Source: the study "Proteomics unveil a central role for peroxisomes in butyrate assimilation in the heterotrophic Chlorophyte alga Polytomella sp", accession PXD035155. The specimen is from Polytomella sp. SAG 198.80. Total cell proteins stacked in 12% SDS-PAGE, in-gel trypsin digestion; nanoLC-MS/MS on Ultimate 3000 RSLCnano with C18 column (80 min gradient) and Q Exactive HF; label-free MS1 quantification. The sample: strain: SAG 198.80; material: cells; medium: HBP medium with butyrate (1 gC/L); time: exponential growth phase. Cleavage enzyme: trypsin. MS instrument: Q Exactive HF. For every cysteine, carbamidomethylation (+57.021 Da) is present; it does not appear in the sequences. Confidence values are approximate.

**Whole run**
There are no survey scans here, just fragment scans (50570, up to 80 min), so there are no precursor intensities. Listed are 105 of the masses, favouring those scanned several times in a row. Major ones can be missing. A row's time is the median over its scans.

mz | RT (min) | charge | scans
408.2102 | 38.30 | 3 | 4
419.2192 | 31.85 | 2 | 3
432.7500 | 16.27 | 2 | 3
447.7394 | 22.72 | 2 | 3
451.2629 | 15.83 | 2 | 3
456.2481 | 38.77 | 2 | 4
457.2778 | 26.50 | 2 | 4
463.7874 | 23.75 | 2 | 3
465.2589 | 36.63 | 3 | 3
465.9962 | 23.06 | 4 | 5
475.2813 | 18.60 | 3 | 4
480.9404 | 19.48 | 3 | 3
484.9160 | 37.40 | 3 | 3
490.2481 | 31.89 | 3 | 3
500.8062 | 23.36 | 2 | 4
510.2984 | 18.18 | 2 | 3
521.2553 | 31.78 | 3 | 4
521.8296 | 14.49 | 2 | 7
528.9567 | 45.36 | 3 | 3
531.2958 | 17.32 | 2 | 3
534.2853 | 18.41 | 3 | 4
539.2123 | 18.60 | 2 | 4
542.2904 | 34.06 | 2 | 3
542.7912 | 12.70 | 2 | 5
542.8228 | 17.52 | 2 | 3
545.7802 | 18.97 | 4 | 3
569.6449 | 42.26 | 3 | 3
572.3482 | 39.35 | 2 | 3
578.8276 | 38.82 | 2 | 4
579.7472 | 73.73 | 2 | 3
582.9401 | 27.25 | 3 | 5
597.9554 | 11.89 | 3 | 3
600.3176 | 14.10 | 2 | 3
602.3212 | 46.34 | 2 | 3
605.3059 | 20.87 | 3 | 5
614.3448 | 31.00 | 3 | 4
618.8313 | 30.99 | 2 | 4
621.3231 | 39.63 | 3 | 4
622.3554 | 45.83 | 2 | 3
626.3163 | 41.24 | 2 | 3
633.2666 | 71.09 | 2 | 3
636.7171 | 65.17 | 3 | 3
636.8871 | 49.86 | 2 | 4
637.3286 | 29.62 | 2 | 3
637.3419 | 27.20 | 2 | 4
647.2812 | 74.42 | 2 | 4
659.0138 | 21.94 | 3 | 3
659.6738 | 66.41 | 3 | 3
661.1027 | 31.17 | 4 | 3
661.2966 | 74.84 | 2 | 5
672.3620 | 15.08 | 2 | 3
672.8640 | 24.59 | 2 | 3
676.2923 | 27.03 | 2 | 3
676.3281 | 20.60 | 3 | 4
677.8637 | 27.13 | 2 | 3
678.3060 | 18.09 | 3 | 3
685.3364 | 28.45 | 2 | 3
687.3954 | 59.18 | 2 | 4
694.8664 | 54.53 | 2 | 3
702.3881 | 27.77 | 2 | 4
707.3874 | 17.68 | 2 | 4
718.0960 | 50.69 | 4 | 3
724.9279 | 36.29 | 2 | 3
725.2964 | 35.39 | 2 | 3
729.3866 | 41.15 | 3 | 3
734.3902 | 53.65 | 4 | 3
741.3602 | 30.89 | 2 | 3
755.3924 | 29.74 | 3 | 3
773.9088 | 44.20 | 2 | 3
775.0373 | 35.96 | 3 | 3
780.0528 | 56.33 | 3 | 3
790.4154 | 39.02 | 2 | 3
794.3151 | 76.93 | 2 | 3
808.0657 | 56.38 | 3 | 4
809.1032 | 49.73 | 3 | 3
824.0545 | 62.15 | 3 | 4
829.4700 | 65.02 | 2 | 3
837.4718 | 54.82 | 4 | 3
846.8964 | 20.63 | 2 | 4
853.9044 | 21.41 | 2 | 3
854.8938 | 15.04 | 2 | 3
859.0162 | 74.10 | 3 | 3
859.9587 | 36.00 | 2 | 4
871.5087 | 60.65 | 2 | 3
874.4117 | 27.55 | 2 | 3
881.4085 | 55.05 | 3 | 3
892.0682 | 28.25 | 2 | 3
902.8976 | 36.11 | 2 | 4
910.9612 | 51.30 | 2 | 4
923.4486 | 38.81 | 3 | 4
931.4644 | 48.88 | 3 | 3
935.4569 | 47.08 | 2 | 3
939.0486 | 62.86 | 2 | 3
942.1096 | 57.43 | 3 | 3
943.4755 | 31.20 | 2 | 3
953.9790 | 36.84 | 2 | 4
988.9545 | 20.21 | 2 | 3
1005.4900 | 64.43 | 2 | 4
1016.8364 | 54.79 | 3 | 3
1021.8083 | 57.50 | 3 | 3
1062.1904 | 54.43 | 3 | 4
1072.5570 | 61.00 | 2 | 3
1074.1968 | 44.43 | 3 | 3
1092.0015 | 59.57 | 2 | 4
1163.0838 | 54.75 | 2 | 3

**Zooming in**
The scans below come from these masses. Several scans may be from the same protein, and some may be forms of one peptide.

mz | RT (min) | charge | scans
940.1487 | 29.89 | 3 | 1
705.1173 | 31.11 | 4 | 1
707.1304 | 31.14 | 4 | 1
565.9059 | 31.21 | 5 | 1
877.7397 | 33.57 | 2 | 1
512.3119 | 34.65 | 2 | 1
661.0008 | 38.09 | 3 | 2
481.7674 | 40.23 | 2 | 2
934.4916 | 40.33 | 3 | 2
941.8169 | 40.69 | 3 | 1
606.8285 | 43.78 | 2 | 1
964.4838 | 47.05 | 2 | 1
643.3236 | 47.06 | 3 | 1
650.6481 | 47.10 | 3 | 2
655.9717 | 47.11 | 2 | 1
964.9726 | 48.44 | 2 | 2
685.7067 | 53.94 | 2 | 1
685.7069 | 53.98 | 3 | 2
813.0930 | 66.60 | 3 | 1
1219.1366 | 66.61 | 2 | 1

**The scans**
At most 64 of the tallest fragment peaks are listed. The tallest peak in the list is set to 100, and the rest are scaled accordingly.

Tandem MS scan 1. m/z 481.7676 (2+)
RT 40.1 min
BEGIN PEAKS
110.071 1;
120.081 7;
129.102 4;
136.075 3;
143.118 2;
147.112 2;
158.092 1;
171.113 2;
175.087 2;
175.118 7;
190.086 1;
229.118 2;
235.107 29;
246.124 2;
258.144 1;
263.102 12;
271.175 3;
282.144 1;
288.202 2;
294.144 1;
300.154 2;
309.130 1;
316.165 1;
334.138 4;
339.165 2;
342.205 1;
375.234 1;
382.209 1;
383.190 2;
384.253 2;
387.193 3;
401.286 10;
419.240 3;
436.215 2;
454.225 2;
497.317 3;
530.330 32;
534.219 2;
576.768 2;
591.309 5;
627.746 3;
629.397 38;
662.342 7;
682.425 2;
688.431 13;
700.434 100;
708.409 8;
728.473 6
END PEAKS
Candidate: DFAVELLR - 99%
Protein: TNase-like domain-containing protein (PPAR00522_LOCUS2987, A0A7S0YB08, Polytomella parva)
Fragment matches: 700.434: y6; 629.397: y5; 530.330: y4; 235.107: a2; 263.102: b2; 401.286: y3; 175.118: y1; 120.081: immonium F; 334.138: b3; 271.175: y2-NH3; 682.425: y6-H2O; 300.154: int. AVE; 229.118: int. VE; 143.118: int. AV-CO; 171.113: int. AV; 288.202: y2; 342.205: y6-NH3++; 158.092: y1-NH3; 282.144: int. AVE-H2O

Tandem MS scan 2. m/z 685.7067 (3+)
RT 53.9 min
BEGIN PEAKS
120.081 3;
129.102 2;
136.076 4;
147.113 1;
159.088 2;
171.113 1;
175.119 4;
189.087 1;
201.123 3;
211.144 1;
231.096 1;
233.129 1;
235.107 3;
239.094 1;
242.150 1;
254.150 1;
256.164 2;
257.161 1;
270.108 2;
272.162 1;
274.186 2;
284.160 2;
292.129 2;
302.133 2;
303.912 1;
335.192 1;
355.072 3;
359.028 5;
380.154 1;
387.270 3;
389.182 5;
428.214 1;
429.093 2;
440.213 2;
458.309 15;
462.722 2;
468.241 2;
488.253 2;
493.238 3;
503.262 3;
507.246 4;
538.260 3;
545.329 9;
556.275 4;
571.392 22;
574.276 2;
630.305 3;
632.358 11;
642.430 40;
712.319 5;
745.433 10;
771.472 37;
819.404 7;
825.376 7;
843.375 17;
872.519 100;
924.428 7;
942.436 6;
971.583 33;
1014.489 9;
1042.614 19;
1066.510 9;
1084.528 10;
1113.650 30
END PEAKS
Candidate: STLGSGAGPDVAAVTEAIAIVR - 99%
Protein: Phosphate acetyltransferase (PPAR00522_LOCUS16379, A0A7S0VCB8, Polytomella parva)
Fragment matches: 872.519: y8; 642.430: y6; 771.472: y7; 971.583: y9; 1113.650: y11; 571.392: y5; 1042.614: y10; 843.375: b10; 458.309: y4; 1084.528: b13; 1066.510: b13-H2O; 924.428: b11-H2O; 825.376: b10-H2O; 942.436: b11; 175.119: y1; 556.275: b7-H2O; 387.270: y3; 201.123: int. VT; 574.276: b7; 284.160: b3-H2O; 256.164: int. AIA; 270.108: int. GPD; 302.133: int. TEA; 274.186: y2; 242.150: int. VAA; 171.113: int. LG; 272.162: int. TLG; 428.214: b5-H2O; 254.150: int. TLG-H2O; 189.087: b2; 231.096: int. TE; 257.161: y2-NH3

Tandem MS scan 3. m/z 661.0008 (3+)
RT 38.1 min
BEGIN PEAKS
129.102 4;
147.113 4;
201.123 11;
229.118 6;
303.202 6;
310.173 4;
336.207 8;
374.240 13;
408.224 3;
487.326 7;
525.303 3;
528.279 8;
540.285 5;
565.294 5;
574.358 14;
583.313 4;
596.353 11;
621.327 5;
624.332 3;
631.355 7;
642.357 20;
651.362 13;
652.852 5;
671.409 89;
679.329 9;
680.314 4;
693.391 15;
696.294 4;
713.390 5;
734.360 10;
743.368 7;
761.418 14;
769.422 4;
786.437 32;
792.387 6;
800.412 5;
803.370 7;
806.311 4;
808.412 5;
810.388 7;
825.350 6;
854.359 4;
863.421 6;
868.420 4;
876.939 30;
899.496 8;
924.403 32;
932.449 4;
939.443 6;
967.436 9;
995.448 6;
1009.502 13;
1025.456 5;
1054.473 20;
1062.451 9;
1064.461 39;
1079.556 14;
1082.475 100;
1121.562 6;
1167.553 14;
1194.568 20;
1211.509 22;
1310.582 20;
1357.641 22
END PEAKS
Candidate: VEGPLQYDASIDPSIAGVK with a sodium ion in place of a proton (+21.982 Da) (unlocalised) - 90%
Protein: Phosphate acetyltransferase (PPAR00522_LOCUS16379, A0A7S0VCB8, Polytomella parva)
Fragment matches: 1082.475: b10; 671.409: y7; 1064.461: b10-H2O; 924.403: b8; 786.437: y8; 876.939: y17++; 1357.641: y13; 1054.473: a10; 1310.582: b12; 574.358: y6; 374.240: y4; 201.123: a2; 734.360: y14-H2O++; 679.329: y13++; 336.207: y7++; 743.368: y14++; 487.326: y5; 995.448: b9; 303.202: y3; 229.118: b2; 147.113: y1; 868.420: y17-NH3++; 769.422: y8-NH3; 129.102: y1-H2O; 932.449: y18-H2O++; 624.332: b6; 525.303: int. PSIAGV

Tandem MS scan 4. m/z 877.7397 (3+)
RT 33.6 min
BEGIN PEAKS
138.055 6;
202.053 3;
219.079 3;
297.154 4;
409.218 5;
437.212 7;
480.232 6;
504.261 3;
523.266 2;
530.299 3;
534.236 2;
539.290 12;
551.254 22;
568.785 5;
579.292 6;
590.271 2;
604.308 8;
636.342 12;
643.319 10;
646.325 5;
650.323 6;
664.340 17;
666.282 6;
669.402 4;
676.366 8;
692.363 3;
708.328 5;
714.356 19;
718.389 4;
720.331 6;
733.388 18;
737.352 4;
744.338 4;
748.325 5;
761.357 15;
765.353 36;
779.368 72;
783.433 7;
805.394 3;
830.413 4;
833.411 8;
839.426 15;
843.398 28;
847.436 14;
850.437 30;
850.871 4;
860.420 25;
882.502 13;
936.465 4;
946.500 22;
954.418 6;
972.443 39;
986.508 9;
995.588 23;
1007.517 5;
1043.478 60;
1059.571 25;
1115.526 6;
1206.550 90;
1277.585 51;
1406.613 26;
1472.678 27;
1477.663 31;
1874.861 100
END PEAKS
Candidate: AM[Oxidation]PAQGGKPATQAEAYAEEAYAFSR - 99%
Protein: TNase-like domain-containing protein (PPAR00522_LOCUS2987, A0A7S0YB08, Polytomella parva)
Fragment matches: 1874.861: y17; 1206.550: y10; 1043.478: y9; 1277.585: y11; 972.443: y8; 1477.663: y13; 843.398: y7; 1406.613: y12; 714.356: y6; 539.290: int. PAQGGK; 643.319: y5; 604.308: b13-H2O++; 954.418: y8-H2O; 568.785: b12-H2O++; 409.218: y3; 297.154: int. PAQ; 219.079: b2

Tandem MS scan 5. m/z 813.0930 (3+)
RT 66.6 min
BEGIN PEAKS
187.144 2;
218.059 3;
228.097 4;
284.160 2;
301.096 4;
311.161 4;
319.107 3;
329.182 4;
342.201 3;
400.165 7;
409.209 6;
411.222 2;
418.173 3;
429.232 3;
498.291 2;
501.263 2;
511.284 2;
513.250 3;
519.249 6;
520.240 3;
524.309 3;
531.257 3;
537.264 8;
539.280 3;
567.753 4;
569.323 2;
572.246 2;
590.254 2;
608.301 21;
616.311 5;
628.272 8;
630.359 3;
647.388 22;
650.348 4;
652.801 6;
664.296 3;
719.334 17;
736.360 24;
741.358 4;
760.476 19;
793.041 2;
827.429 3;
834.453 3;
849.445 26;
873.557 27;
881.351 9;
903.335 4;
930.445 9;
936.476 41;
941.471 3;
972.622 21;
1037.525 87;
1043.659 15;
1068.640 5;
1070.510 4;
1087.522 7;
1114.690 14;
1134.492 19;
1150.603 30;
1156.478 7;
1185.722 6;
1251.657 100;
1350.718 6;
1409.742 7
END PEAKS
Candidate: GCTVLDIINTVTITSIQAQFDK - 99%
Protein: Phosphate acetyltransferase (PPAR00522_LOCUS16379, A0A7S0VCB8, Polytomella parva)
Fragment matches: 1251.657: y11; 1037.525: y9; 936.476: y8; 1150.603: y10; 849.445: y7; 736.360: y6; 608.301: y5; 719.334: y6-NH3; 537.264: y4; 628.272: b6-H2O; 400.165: b4-H2O; 1350.718: y12; 519.249: y4-H2O; 409.209: y3; 741.358: b7-H2O; 1070.510: b10-NH3; 301.096: b3-H2O; 329.182: int. INT; 342.201: int. LDI; 218.059: b2; 319.107: b3; 418.173: b4; 513.250: b5-H2O; 531.257: b5; 520.240: y4-NH3; 429.232: int. TVLD

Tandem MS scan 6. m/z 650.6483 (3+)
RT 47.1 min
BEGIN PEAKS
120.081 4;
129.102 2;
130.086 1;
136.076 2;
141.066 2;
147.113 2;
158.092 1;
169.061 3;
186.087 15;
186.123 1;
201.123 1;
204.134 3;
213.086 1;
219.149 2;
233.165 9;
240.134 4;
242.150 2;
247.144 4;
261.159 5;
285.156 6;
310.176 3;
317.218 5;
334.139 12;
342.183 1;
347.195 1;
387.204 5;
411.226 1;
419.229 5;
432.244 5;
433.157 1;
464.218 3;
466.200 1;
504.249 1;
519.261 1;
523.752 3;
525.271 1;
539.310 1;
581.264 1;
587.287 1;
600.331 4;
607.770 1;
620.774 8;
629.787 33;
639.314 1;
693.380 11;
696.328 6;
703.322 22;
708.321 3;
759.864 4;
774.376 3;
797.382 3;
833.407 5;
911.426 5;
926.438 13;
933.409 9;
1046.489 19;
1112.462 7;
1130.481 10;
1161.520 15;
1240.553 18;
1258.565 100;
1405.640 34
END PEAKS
Candidate: ANVFIFPDLNTGNNTYK plus a sodium ion in place of a proton (+21.982 Da), site not determined - 90%
Protein: Phosphate acetyltransferase (PPAR00522_LOCUS16379, A0A7S0VCB8, Polytomella parva)
Fragment matches: 1258.565: y11; 1405.640: y12; 629.787: y11++; 703.322: y12++; 1240.553: y11-H2O; 1161.520: y10; 186.087: b2; 926.438: b8; 233.165: int. FI-CO; 620.774: y11-H2O++; 696.328: y6; 285.156: b3; 833.407: y14++; 261.159: int. FI; 911.426: y8; 120.081: immonium F; 759.864: y13++; 247.144: int. VF; 797.382: y7; 169.061: b2-NH3; 310.176: y2; 147.113: y1; 219.149: int. VF-CO; 129.102: y1-H2O; 136.076: immonium Y; 639.314: y5; 411.226: y3; 504.249: y9-NH3++; 525.271: y4; 581.264: y10++; 130.086: y1-NH3; 158.092: a2

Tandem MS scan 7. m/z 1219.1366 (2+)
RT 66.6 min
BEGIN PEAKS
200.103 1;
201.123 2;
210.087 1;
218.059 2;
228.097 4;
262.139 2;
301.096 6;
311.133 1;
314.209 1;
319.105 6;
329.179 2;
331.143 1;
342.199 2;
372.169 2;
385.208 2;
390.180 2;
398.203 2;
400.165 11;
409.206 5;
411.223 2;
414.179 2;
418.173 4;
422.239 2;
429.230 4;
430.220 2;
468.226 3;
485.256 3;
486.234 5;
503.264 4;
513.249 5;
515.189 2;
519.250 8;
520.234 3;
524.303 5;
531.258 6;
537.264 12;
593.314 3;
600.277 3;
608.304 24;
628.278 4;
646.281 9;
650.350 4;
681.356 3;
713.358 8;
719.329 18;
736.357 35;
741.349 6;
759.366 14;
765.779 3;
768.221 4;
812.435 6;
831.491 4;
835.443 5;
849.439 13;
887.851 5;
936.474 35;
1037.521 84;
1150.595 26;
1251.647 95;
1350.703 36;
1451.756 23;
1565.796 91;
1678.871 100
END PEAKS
The same neutral mass as scan 5, at another charge and at about the same time. Shared peaks include scan 5's y5, y6, y7, y8, y9, y10, y11 and y12.
Candidate: GCTVLDIINTVTITSIQAQFDK - 99%
Protein: Phosphate acetyltransferase (PPAR00522_LOCUS16379, A0A7S0VCB8, Polytomella parva)
Fragment matches: 1678.871: y15; 1251.647: y11; 1565.796: y14; 1037.521: y9; 1350.703: y12; 936.474: y8; 736.357: y6; 1150.595: y10; 608.304: y5; 1451.756: y13; 719.329: y6-NH3; 759.366: b7; 849.439: y7; 537.264: y4; 400.165: b4-H2O; 646.281: b6; 519.250: y4-H2O; 741.349: b7-H2O; 531.258: b5; 319.105: b3; 301.096: b3-H2O; 409.206: y3; 513.249: b5-H2O; 418.173: b4; 628.278: b6-H2O; 429.230: int. TVLD; 503.264: a5; 520.234: y4-NH3; 342.199: int. LDI; 390.180: a4; 329.179: int. INT; 218.059: b2; 262.139: y2; 201.123: int. TV; 200.103: int. QA

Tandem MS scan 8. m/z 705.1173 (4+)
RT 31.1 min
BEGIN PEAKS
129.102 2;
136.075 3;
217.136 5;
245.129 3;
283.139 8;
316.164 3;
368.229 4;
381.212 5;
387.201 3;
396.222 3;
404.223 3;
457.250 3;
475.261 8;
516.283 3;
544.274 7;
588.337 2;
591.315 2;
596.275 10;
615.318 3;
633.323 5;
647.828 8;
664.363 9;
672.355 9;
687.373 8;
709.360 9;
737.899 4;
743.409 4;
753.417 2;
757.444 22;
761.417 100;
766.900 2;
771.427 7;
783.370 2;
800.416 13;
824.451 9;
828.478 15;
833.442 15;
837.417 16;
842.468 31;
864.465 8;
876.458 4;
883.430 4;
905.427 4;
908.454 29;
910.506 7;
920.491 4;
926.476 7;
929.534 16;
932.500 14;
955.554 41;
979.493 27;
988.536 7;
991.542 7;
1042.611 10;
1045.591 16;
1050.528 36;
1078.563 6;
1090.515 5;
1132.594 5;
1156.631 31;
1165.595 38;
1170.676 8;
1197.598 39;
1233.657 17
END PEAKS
Candidate: AVQQSTGTVAM[Oxidation]GPVIQGFTKPVNDLSR - 60%
Protein: Phosphate acetyltransferase (PPAR00522_LOCUS16379, A0A7S0VCB8, Polytomella parva), if the peptide is right
Fragment matches: 1233.657: y11; 800.416: y7; 672.355: y12-H2O++; 864.465: y16++; 910.506: y8-H2O; 926.476: b10-NH3; 1090.515: b11; 737.899: y13++; 245.129: y2-NH3; 615.318: b6
Further peaks fit a co-eluting peptide: LPFAAAQIGNSYR [z=2] - 596.275: y5; 709.360: y6; 837.417: y7; 908.454: y8; 979.493: y9; 1050.528: y10; 1197.598: y11

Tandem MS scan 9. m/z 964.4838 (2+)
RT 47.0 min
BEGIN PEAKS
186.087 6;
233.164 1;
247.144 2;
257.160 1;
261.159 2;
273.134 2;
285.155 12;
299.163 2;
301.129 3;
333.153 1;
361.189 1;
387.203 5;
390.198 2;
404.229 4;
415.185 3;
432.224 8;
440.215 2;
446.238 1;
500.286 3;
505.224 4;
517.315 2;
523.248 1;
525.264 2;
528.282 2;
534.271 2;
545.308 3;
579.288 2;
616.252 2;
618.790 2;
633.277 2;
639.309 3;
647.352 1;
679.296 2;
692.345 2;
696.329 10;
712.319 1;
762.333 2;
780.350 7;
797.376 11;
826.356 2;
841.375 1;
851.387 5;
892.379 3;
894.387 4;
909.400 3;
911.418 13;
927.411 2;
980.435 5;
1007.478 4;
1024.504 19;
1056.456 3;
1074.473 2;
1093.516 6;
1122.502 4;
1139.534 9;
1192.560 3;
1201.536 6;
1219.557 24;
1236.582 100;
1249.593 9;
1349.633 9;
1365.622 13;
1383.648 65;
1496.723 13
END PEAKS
Against scan 6, the neutral mass is about 21.97 Da lighter. Shared peaks include scan 6's b2, b3, y4, y5, y6, y7 and y8. Moved by the same mass, divided by the ion's charge: that scan's y10 to 1139.534, y11 to 1236.582, y11++ to 618.790, y12 to 1383.648.
Candidate: ANVFIFPDLNTGNNTYK - 99%
Protein: Phosphate acetyltransferase (PPAR00522_LOCUS16379, A0A7S0VCB8, Polytomella parva)
Fragment matches: 1236.582: y11; 1383.648: y12; 1219.557: y11-NH3; 1024.504: y9; 1496.723: y13; 911.418: y8; 285.155: b3; 797.376: y7; 696.329: y6; 1139.534: y10; 432.224: b4; 780.350: y7-NH3; 186.087: b2; 894.387: y8-NH3; 404.229: a4; 1007.478: y9-NH3; 1122.502: y10-NH3; 639.309: y5; 545.308: b5; 528.282: b5-NH3; 525.264: y4; 440.215: int. PDLN; 517.315: a5; 261.159: int. FI; 618.790: y11++; 679.296: y6-NH3; 247.144: int. VF; 233.164: int. FI-CO; 257.160: a3

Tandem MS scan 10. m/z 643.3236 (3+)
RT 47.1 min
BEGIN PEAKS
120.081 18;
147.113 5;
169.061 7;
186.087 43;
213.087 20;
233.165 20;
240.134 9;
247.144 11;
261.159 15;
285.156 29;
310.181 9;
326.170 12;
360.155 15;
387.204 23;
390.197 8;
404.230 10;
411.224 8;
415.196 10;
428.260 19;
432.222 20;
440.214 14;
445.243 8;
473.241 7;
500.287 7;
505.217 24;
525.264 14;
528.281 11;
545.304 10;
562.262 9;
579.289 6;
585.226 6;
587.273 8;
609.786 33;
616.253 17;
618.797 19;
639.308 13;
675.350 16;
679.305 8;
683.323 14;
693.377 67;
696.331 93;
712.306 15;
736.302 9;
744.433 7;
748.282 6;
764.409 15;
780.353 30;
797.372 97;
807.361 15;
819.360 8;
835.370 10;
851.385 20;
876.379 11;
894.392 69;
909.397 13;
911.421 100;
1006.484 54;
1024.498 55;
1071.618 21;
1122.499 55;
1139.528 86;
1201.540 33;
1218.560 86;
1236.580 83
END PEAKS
Same neutral mass as scan 9, at another charge and at about the same time. Recurring here: that scan's y5, y6, y7, y8, y9, y10, y11 and y11++.
Candidate: ANVFIFPDLNTGNNTYK - 99%
Protein: Phosphate acetyltransferase (PPAR00522_LOCUS16379, A0A7S0VCB8, Polytomella parva)
Fragment matches: 911.421: y8; 797.372: y7; 696.331: y6; 1139.528: y10; 1218.560: y11-H2O; 1236.580: y11; 894.392: y8-NH3; 1122.499: y10-NH3; 1024.498: y9; 1006.484: y9-H2O; 186.087: b2; 609.786: y11-H2O++; 780.353: y7-NH3; 285.156: b3; 213.087: int. PD; 432.222: b4; 233.165: int. FI-CO; 618.797: y11++; 120.081: immonium F; 675.350: b6-NH3; 261.159: int. FI; 360.155: int. FPD; 683.323: y12-H2O++; 440.214: int. PDLN; 525.264: y4; 639.308: y5; 326.170: int. PDL; 247.144: int. VF; 528.281: b5-NH3; 545.304: b5; 404.230: a4; 415.196: b4-NH3; 310.181: y2; 411.224: y3; 679.305: y6-NH3; 169.061: b2-NH3; 473.241: int. IFPD; 147.113: y1

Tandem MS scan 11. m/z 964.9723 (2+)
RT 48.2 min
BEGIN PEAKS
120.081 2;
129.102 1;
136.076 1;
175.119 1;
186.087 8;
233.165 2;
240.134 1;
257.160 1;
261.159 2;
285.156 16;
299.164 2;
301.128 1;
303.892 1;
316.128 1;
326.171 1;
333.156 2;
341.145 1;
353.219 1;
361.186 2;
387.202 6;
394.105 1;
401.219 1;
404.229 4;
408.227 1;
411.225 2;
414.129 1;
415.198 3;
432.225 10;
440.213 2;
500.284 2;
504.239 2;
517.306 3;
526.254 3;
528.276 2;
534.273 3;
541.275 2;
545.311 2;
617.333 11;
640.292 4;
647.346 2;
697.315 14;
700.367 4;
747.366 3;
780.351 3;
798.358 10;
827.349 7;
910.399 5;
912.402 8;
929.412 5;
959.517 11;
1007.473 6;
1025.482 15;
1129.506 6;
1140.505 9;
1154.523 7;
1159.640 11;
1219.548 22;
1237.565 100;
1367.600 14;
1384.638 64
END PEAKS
Against scan 9, the neutral mass is about 0.98 Da heavier. Recurring here: scan 9's b2, b3, b4 and b5. Moved by the same mass: scan 9's y4 to 526.254, y5 to 640.292, y6 to 697.315, y7 to 798.358, y8 to 912.402.
Candidate: ANVFIFPDLNTGNN[Deamidated]TYK - 90%; alternatively ANVFIFPDLNTGN[Deamidated]NTYK - 5%
Localization is not certain.
Protein: Phosphate acetyltransferase (PPAR00522_LOCUS16379, A0A7S0VCB8, Polytomella parva)
Fragment matches (best match): 1237.565: y11; 1384.638: y12; 1219.548: y11-H2O; 285.156: b3; 1025.482: y9; 697.315: y6; 1367.600: y12-NH3; 798.358: y7; 432.225: b4; 1140.505: y10; 186.087: b2; 912.402: y8; 1007.473: y9-H2O; 640.292: y5; 404.229: a4; 780.351: y7-H2O; 526.254: y4; 415.198: b4-NH3; 361.186: int. NVF; 504.239: y9-H2O++; 545.311: b5; 120.081: immonium F; 411.225: y3; 261.159: int. FI; 440.213: int. PDLN; 528.276: b5-NH3; 233.165: int. FI-CO; 257.160: a3; 136.076: immonium Y; 408.227: int. FIF; 326.171: int. PDL; 129.102: y1-H2O

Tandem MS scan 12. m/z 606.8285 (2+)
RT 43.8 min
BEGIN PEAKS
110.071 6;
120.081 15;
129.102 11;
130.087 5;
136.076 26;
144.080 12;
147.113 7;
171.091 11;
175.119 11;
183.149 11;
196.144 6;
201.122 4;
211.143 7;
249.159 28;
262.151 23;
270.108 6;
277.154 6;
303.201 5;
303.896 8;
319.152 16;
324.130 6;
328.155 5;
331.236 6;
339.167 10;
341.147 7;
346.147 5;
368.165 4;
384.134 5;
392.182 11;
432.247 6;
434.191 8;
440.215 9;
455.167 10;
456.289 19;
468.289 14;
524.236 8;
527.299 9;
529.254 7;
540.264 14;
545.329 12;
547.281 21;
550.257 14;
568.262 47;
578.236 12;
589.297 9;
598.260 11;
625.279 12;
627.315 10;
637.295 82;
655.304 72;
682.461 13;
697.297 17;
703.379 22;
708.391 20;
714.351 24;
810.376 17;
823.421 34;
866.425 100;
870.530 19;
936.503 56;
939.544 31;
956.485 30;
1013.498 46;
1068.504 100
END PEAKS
Candidate: YLIDYLEGVK - 99%
Protein: EF-hand domain-containing protein (PPAR00522_LOCUS10945, A0A7S0YGA8, Polytomella parva)
Fragment matches: 936.503: y8; 823.421: y7; 249.159: a2; 136.076: immonium Y; 708.391: y6; 545.329: y5; 129.102: y1-H2O; 147.113: y1; 432.247: y4; 277.154: b2; 303.201: y3; 130.087: y1-NH3

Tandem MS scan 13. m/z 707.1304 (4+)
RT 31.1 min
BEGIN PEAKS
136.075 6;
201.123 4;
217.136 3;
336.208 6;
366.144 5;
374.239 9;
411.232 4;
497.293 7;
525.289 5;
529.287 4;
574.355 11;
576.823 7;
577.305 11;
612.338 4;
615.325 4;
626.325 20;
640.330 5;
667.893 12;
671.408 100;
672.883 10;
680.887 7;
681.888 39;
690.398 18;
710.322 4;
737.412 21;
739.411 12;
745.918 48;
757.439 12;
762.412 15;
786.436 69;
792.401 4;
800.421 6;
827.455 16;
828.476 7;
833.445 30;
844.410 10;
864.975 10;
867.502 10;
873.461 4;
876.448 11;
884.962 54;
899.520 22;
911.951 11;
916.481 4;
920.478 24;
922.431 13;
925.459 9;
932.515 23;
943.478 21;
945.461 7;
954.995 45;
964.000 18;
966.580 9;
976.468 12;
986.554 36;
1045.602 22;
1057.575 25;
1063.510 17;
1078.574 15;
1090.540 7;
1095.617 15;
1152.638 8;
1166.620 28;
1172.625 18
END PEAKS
Relative to scan 3, the neutral mass is about 844.51 Da heavier. Recurring here: scan 3's y4, y6, y7, y7++ and y8.
Candidate: EKRPDIKVEGPLQYDASIDPSIAGVK - 98%
Protein: Phosphate acetyltransferase (PPAR00522_LOCUS16379, A0A7S0VCB8, Polytomella parva)
Fragment matches: 671.408: y7; 786.436: y8; 884.962: b15++; 745.918: b13++; 954.995: b17-H2O++; 681.888: b12++; 986.554: y10; 920.478: b16++; 899.520: y9; 737.412: b13-NH3++; 626.325: b5; 964.000: b17++; 1172.625: y12; 827.455: b14++; 1095.617: b9; 739.411: b6; 876.448: b15-NH3++; 574.355: y6; 672.883: b12-H2O++; 867.502: b7; 374.239: y4; 966.580: b8; 1152.638: b10; 576.823: b10++; 336.208: y7++; 136.075: immonium Y; 201.123: int. SI

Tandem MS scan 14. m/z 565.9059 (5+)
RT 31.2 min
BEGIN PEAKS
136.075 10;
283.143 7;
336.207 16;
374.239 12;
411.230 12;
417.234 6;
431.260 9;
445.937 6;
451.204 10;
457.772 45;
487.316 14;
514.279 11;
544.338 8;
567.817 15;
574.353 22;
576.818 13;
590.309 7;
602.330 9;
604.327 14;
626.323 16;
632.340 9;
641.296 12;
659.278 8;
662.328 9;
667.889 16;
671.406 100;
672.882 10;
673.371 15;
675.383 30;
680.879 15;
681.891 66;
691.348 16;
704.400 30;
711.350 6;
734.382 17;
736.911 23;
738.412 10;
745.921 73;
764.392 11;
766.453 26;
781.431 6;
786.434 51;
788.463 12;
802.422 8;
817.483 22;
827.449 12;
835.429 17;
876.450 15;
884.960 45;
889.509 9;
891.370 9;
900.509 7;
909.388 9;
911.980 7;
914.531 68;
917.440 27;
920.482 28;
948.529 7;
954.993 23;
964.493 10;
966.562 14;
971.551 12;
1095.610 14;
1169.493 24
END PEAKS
Same neutral mass as scan 13, in a different charge state and at about the same time. The peaks in common include that scan's b14++, b15++, b16++, y4, y6, y7, y7++ and y8.
Candidate: EKRPDIKVEGPLQYDASIDPSIAGVK - 99%
Protein: Phosphate acetyltransferase (PPAR00522_LOCUS16379, A0A7S0VCB8, Polytomella parva)
Fragment matches: 671.406: y7; 745.921: b13++; 681.891: b12++; 786.434: y8; 884.960: b15++; 920.482: b16++; 954.993: b17-H2O++; 736.911: b13-H2O++; 574.353: y6; 336.207: y7++; 626.323: b5; 673.371: b12-NH3++; 876.450: b15-NH3++; 567.817: b10-H2O++; 966.562: b8; 487.316: y5; 1095.610: b9; 576.818: b10++; 827.449: b14++; 374.239: y4; 136.075: immonium Y; 672.882: b12-H2O++; 590.309: b15+++; 417.234: b11+++

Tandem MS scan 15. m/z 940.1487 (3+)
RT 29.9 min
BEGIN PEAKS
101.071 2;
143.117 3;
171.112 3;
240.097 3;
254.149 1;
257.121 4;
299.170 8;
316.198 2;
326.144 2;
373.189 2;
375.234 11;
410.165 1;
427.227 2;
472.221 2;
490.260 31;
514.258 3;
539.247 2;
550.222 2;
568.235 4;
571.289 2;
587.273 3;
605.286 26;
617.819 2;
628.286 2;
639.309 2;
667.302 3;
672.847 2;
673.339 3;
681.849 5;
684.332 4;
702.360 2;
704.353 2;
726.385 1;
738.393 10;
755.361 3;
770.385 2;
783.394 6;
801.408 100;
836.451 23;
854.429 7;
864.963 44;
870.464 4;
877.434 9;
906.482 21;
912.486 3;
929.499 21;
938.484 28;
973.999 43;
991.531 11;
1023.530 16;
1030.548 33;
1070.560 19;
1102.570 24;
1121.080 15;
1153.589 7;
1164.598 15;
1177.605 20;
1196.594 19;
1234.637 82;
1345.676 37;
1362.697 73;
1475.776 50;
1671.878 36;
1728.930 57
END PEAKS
Candidate: AVQQSTGTVAM[Oxidation]GPVIQGFTKPVN[Deamidated]DLSR - 99%
Protein: Phosphate acetyltransferase (PPAR00522_LOCUS16379, A0A7S0VCB8, Polytomella parva)
Fragment matches: 801.408: y7; 1234.637: y11; 1362.697: y12; 1728.930: y16; 1475.776: y13; 864.963: y16++; 973.999: y18++; 1345.676: y12-NH3; 1030.548: y9; 490.260: y4; 938.484: y17++; 605.286: y5; 1102.570: y21++; 836.451: y15++; 929.499: y8; 906.482: y17-CH4SO++; 1177.605: y10; 1196.594: y23++; 1023.530: y19++; 991.531: y19-CH4SO++; 375.234: y3; 738.393: y13++; 299.170: b3; 854.429: b9-H2O; 783.394: y7-H2O; 681.849: y12++; 257.121: int. QQ; 673.339: y12-NH3++; 514.258: b5; 755.361: b8-H2O; 587.273: y5-H2O; 143.117: a2; 171.112: b2; 617.819: y11++; 427.227: b4; 672.847: y12-H2O++; 704.353: y6; 101.071: immonium Q; 254.149: int. GPV

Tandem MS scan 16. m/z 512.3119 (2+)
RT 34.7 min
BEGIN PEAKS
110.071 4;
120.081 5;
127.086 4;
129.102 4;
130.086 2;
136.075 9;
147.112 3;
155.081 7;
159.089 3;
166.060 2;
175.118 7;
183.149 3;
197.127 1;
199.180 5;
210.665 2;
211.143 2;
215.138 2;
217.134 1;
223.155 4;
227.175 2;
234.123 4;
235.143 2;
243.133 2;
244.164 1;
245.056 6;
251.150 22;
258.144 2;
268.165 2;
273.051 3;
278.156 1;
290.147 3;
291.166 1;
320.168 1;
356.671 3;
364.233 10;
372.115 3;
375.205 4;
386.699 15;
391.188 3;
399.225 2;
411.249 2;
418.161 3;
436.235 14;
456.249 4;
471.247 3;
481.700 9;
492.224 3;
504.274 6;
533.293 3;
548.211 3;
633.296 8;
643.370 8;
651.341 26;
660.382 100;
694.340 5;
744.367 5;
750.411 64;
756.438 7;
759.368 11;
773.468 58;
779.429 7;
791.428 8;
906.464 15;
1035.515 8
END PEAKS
Candidate: not identified

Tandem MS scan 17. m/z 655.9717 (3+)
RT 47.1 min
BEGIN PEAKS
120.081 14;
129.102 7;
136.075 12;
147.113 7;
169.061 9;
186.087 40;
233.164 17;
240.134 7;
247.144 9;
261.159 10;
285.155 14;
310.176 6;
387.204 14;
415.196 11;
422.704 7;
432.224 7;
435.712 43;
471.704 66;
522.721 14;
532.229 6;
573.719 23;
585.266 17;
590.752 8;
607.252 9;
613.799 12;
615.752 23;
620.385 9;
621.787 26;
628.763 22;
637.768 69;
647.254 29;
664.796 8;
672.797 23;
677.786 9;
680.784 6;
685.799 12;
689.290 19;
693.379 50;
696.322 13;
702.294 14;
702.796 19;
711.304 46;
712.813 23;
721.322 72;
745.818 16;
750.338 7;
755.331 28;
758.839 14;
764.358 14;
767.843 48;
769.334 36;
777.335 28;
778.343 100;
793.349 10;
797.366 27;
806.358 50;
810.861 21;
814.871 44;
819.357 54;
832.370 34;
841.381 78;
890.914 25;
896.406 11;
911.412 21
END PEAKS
Relative to scan 9, the neutral mass is about 37.94 Da heavier. The peaks in common include scan 9's b2, b3 and b4. Shifted by that mass, divided by the ion's charge: scan 9's y11++ to 637.768.
Candidate: ANVFIFPDLNTGNNTYK and a calcium ion in place of two protons (+37.947 Da), position not fixed by the fragments - 90%
Protein: Phosphate acetyltransferase (PPAR00522_LOCUS16379, A0A7S0VCB8, Polytomella parva)
Fragment matches: 841.381: y14++; 637.768: y11++; 767.843: y13++; 711.304: y12++; 186.087: b2; 832.370: y14-H2O++; 890.914: y15++; 628.763: y11-H2O++; 702.796: y12-NH3++; 758.839: y13-H2O++; 702.294: y12-H2O++; 120.081: immonium F; 285.155: b3; 136.075: immonium Y; 415.196: b4-NH3; 169.061: b2-NH3; 129.102: y1-H2O; 147.113: y1; 432.224: b4; 310.176: y2

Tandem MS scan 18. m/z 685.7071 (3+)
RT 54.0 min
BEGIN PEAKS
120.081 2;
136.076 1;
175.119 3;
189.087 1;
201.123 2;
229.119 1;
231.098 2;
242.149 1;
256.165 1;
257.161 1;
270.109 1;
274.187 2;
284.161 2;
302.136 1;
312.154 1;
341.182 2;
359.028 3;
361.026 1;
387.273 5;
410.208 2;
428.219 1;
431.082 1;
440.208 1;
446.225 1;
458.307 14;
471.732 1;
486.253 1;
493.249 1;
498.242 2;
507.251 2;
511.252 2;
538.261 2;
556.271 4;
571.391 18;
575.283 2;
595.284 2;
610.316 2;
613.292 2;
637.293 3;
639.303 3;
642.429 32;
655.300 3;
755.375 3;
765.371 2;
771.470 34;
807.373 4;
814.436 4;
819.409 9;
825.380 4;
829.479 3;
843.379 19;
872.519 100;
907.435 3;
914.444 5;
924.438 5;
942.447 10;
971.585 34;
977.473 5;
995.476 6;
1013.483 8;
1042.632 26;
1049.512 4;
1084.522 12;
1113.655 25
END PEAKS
Same precursor as scan 2 and at about the same time. Recurring here: that scan's y4, y5, y6, y7, y8, y9, y10 and y11.
Candidate: STLGSGAGPDVAAVTEAIAIVR - 99%
Protein: Phosphate acetyltransferase (PPAR00522_LOCUS16379, A0A7S0VCB8, Polytomella parva)
Fragment matches: 872.519: y8; 971.585: y9; 771.470: y7; 642.429: y6; 1042.632: y10; 1113.655: y11; 843.379: b10; 571.391: y5; 458.307: y4; 1084.522: b13; 942.447: b11; 1013.483: b12; 995.476: b12-H2O; 387.273: y3; 924.438: b11-H2O; 825.380: b10-H2O; 556.271: b7-H2O; 175.119: y1; 284.161: b3-H2O; 613.292: b8-H2O; 201.123: int. VT; 274.187: y2; 231.098: int. TE; 341.182: b4-H2O; 270.109: int. GPD; 428.219: b5-H2O; 302.136: int. TEA; 312.154: int. PDV; 189.087: b2; 446.225: b5; 257.161: y2-NH3; 242.149: int. VAA; 256.165: int. AIA

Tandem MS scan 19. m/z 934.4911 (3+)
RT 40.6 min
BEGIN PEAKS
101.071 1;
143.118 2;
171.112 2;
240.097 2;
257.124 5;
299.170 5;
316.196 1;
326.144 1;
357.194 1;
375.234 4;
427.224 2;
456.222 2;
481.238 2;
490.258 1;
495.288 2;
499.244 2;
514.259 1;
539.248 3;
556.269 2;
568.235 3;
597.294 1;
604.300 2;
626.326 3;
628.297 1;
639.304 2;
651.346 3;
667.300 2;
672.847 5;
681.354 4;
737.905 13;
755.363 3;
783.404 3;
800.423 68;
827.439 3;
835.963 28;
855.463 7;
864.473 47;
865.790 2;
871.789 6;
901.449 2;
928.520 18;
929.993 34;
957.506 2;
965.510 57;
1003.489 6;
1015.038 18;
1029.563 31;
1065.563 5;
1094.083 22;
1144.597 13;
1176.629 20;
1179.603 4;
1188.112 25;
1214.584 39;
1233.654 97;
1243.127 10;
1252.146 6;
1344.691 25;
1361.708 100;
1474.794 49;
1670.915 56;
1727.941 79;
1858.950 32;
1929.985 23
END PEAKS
Compared with scan 15, this peptide measures about 16.97 Da lighter. Recurring here: that scan's b2, b3, b4, b5, y3 and y4. Moved by the same mass, divided by the ion's charge: that scan's y17++ to 929.993, y18++ to 965.510, y19++ to 1015.038, y21++ to 1094.083, y23++ to 1188.112.
Candidate: AVQQSTGTVAMGPVIQGFTKPVNDLSR - 99%
Protein: Phosphate acetyltransferase (PPAR00522_LOCUS16379, A0A7S0VCB8, Polytomella parva)
Fragment matches: 1361.708: y12; 1233.654: y11; 1727.941: y16; 800.423: y7; 965.510: y18++; 1670.915: y15; 1474.794: y13; 864.473: y16++; 929.993: y17++; 1858.950: y17; 1029.563: y9; 835.963: y15++; 1188.112: y23++; 1344.691: y12-NH3; 1929.985: y18; 1094.083: y21++; 1176.629: y10; 1015.038: y19++; 928.520: y8; 737.905: y13++; 1144.597: y22++; 1243.127: y24-H2O++; 855.463: y16-H2O++; 1252.146: y24++; 1065.563: y20++; 299.170: b3; 257.124: int. QQ; 672.847: y12-NH3++; 375.234: y3; 1179.603: y23-NH3++; 681.354: y12++; 755.363: b8-H2O; 783.404: y7-NH3; 827.439: y15-NH3++; 604.300: y5; 427.224: b4; 143.118: a2; 171.112: b2; 495.288: int. PVIQG; 597.294: b6-H2O; 490.258: y4; 514.259: b5; 101.071: immonium Q

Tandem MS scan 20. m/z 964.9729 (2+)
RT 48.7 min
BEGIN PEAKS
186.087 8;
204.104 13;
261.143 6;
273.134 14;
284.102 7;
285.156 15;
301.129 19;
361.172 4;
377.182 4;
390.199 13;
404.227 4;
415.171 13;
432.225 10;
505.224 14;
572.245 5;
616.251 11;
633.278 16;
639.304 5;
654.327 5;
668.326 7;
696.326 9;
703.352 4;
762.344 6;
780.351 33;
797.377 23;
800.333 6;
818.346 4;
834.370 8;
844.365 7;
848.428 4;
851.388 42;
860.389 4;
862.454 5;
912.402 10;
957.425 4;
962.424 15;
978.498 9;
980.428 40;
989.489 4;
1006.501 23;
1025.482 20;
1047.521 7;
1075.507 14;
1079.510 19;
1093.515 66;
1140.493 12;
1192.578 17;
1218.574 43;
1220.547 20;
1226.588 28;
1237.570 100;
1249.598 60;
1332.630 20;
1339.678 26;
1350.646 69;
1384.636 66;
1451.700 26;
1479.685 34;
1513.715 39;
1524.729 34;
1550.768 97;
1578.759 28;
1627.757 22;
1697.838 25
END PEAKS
The same precursor as scan 11. A modification may sit on another residue here, which would move the fragments between the two sites. The peaks in common include scan 11's b2, b3, b4, y8, y9, y11 and y12.
Candidate: ANVFIFPDLN[Deamidated]TGNNTYK - 99%
Protein: Phosphate acetyltransferase (PPAR00522_LOCUS16379, A0A7S0VCB8, Polytomella parva)
Fragment matches: 1237.570: y11; 1384.636: y12; 1479.685: y13-H2O; 780.351: y7-NH3; 797.377: y7; 1627.757: y14-NH3; 1025.482: y9; 1220.547: y11-NH3; 285.156: b3; 432.225: b4; 912.402: y8; 696.326: y6; 186.087: b2; 639.304: y5; 404.227: a4

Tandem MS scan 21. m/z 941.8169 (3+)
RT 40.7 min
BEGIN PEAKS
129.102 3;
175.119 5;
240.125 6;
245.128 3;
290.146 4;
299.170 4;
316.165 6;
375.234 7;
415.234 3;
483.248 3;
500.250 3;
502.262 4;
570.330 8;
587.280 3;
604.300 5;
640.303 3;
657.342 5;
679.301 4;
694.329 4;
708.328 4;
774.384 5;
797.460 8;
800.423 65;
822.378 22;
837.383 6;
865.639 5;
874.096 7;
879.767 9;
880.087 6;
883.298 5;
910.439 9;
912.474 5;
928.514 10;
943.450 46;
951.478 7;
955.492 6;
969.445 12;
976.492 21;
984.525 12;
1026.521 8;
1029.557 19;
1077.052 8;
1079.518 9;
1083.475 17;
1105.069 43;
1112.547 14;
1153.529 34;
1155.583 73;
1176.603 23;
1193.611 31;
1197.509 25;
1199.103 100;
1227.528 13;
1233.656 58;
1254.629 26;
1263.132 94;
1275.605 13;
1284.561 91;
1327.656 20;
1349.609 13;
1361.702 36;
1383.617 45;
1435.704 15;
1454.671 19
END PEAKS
Candidate: no confident match

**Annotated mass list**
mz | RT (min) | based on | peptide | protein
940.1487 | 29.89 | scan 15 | AVQQSTGTVAM[Oxidation]GPVIQGFTKPVN[Deamidated]DLSR | Phosphate acetyltransferase (A0A7S0VCB8)
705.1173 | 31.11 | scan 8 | AVQQSTGTVAM[Oxidation]GPVIQGFTKPVNDLSR (uncertain) | Phosphate acetyltransferase (A0A7S0VCB8), if the peptide is right
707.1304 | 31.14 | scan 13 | EKRPDIKVEGPLQYDASIDPSIAGVK | Phosphate acetyltransferase (A0A7S0VCB8)
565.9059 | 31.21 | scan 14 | EKRPDIKVEGPLQYDASIDPSIAGVK | Phosphate acetyltransferase (A0A7S0VCB8)
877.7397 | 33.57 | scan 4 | AM[Oxidation]PAQGGKPATQAEAYAEEAYAFSR | TNase-like domain-containing protein (A0A7S0YB08)
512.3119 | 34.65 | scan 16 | not assigned | -
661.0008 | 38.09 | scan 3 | VEGPLQYDASIDPSIAGVK with a sodium ion in place of a proton (+21.982 Da); the site is not settled | Phosphate acetyltransferase (A0A7S0VCB8)
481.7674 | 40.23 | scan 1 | DFAVELLR | TNase-like domain-containing protein (A0A7S0YB08)
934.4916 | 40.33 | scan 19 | AVQQSTGTVAMGPVIQGFTKPVNDLSR | Phosphate acetyltransferase (A0A7S0VCB8)
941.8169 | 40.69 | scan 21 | not assigned | -
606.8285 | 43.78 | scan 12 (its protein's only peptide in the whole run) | YLIDYLEGVK | EF-hand domain-containing protein (A0A7S0YGA8) (rests on one peptide)
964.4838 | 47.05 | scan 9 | ANVFIFPDLNTGNNTYK | Phosphate acetyltransferase (A0A7S0VCB8)
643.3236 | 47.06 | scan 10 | ANVFIFPDLNTGNNTYK | Phosphate acetyltransferase (A0A7S0VCB8)
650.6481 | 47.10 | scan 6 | ANVFIFPDLNTGNNTYK with a sodium ion in place of a proton (+21.982 Da); the site is not settled | Phosphate acetyltransferase (A0A7S0VCB8)
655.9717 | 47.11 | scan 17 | ANVFIFPDLNTGNNTYK and a calcium ion in place of two protons (+37.947 Da), position not fixed by the fragments | Phosphate acetyltransferase (A0A7S0VCB8)
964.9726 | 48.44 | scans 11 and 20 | ANVFIFPDLN[Deamidated]TGNNTYK | Phosphate acetyltransferase (A0A7S0VCB8)
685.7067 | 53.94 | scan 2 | STLGSGAGPDVAAVTEAIAIVR | Phosphate acetyltransferase (A0A7S0VCB8)
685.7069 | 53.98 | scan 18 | STLGSGAGPDVAAVTEAIAIVR | Phosphate acetyltransferase (A0A7S0VCB8)
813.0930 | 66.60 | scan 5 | GCTVLDIINTVTITSIQAQFDK | Phosphate acetyltransferase (A0A7S0VCB8)
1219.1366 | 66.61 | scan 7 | GCTVLDIINTVTITSIQAQFDK | Phosphate acetyltransferase (A0A7S0VCB8)

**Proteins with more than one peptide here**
- Scans 1 and 4: 2 peptides of TNase-like domain-containing protein (PPAR00522_LOCUS2987, A0A7S0YB08, Polytomella parva). These scans cover residues 283-307 and 359-366 of its 424 residues.
- Scans 2, 3, 5, 6, 7, 9, 10, 11, 13, 14, 15, 17, 18, 19 and 20: 6 peptides of Phosphate acetyltransferase (PPAR00522_LOCUS16379, A0A7S0VCB8, Polytomella parva). These scans cover residues 456-503 and 514-579 of its 583 residues. Scan 8 may belong here too.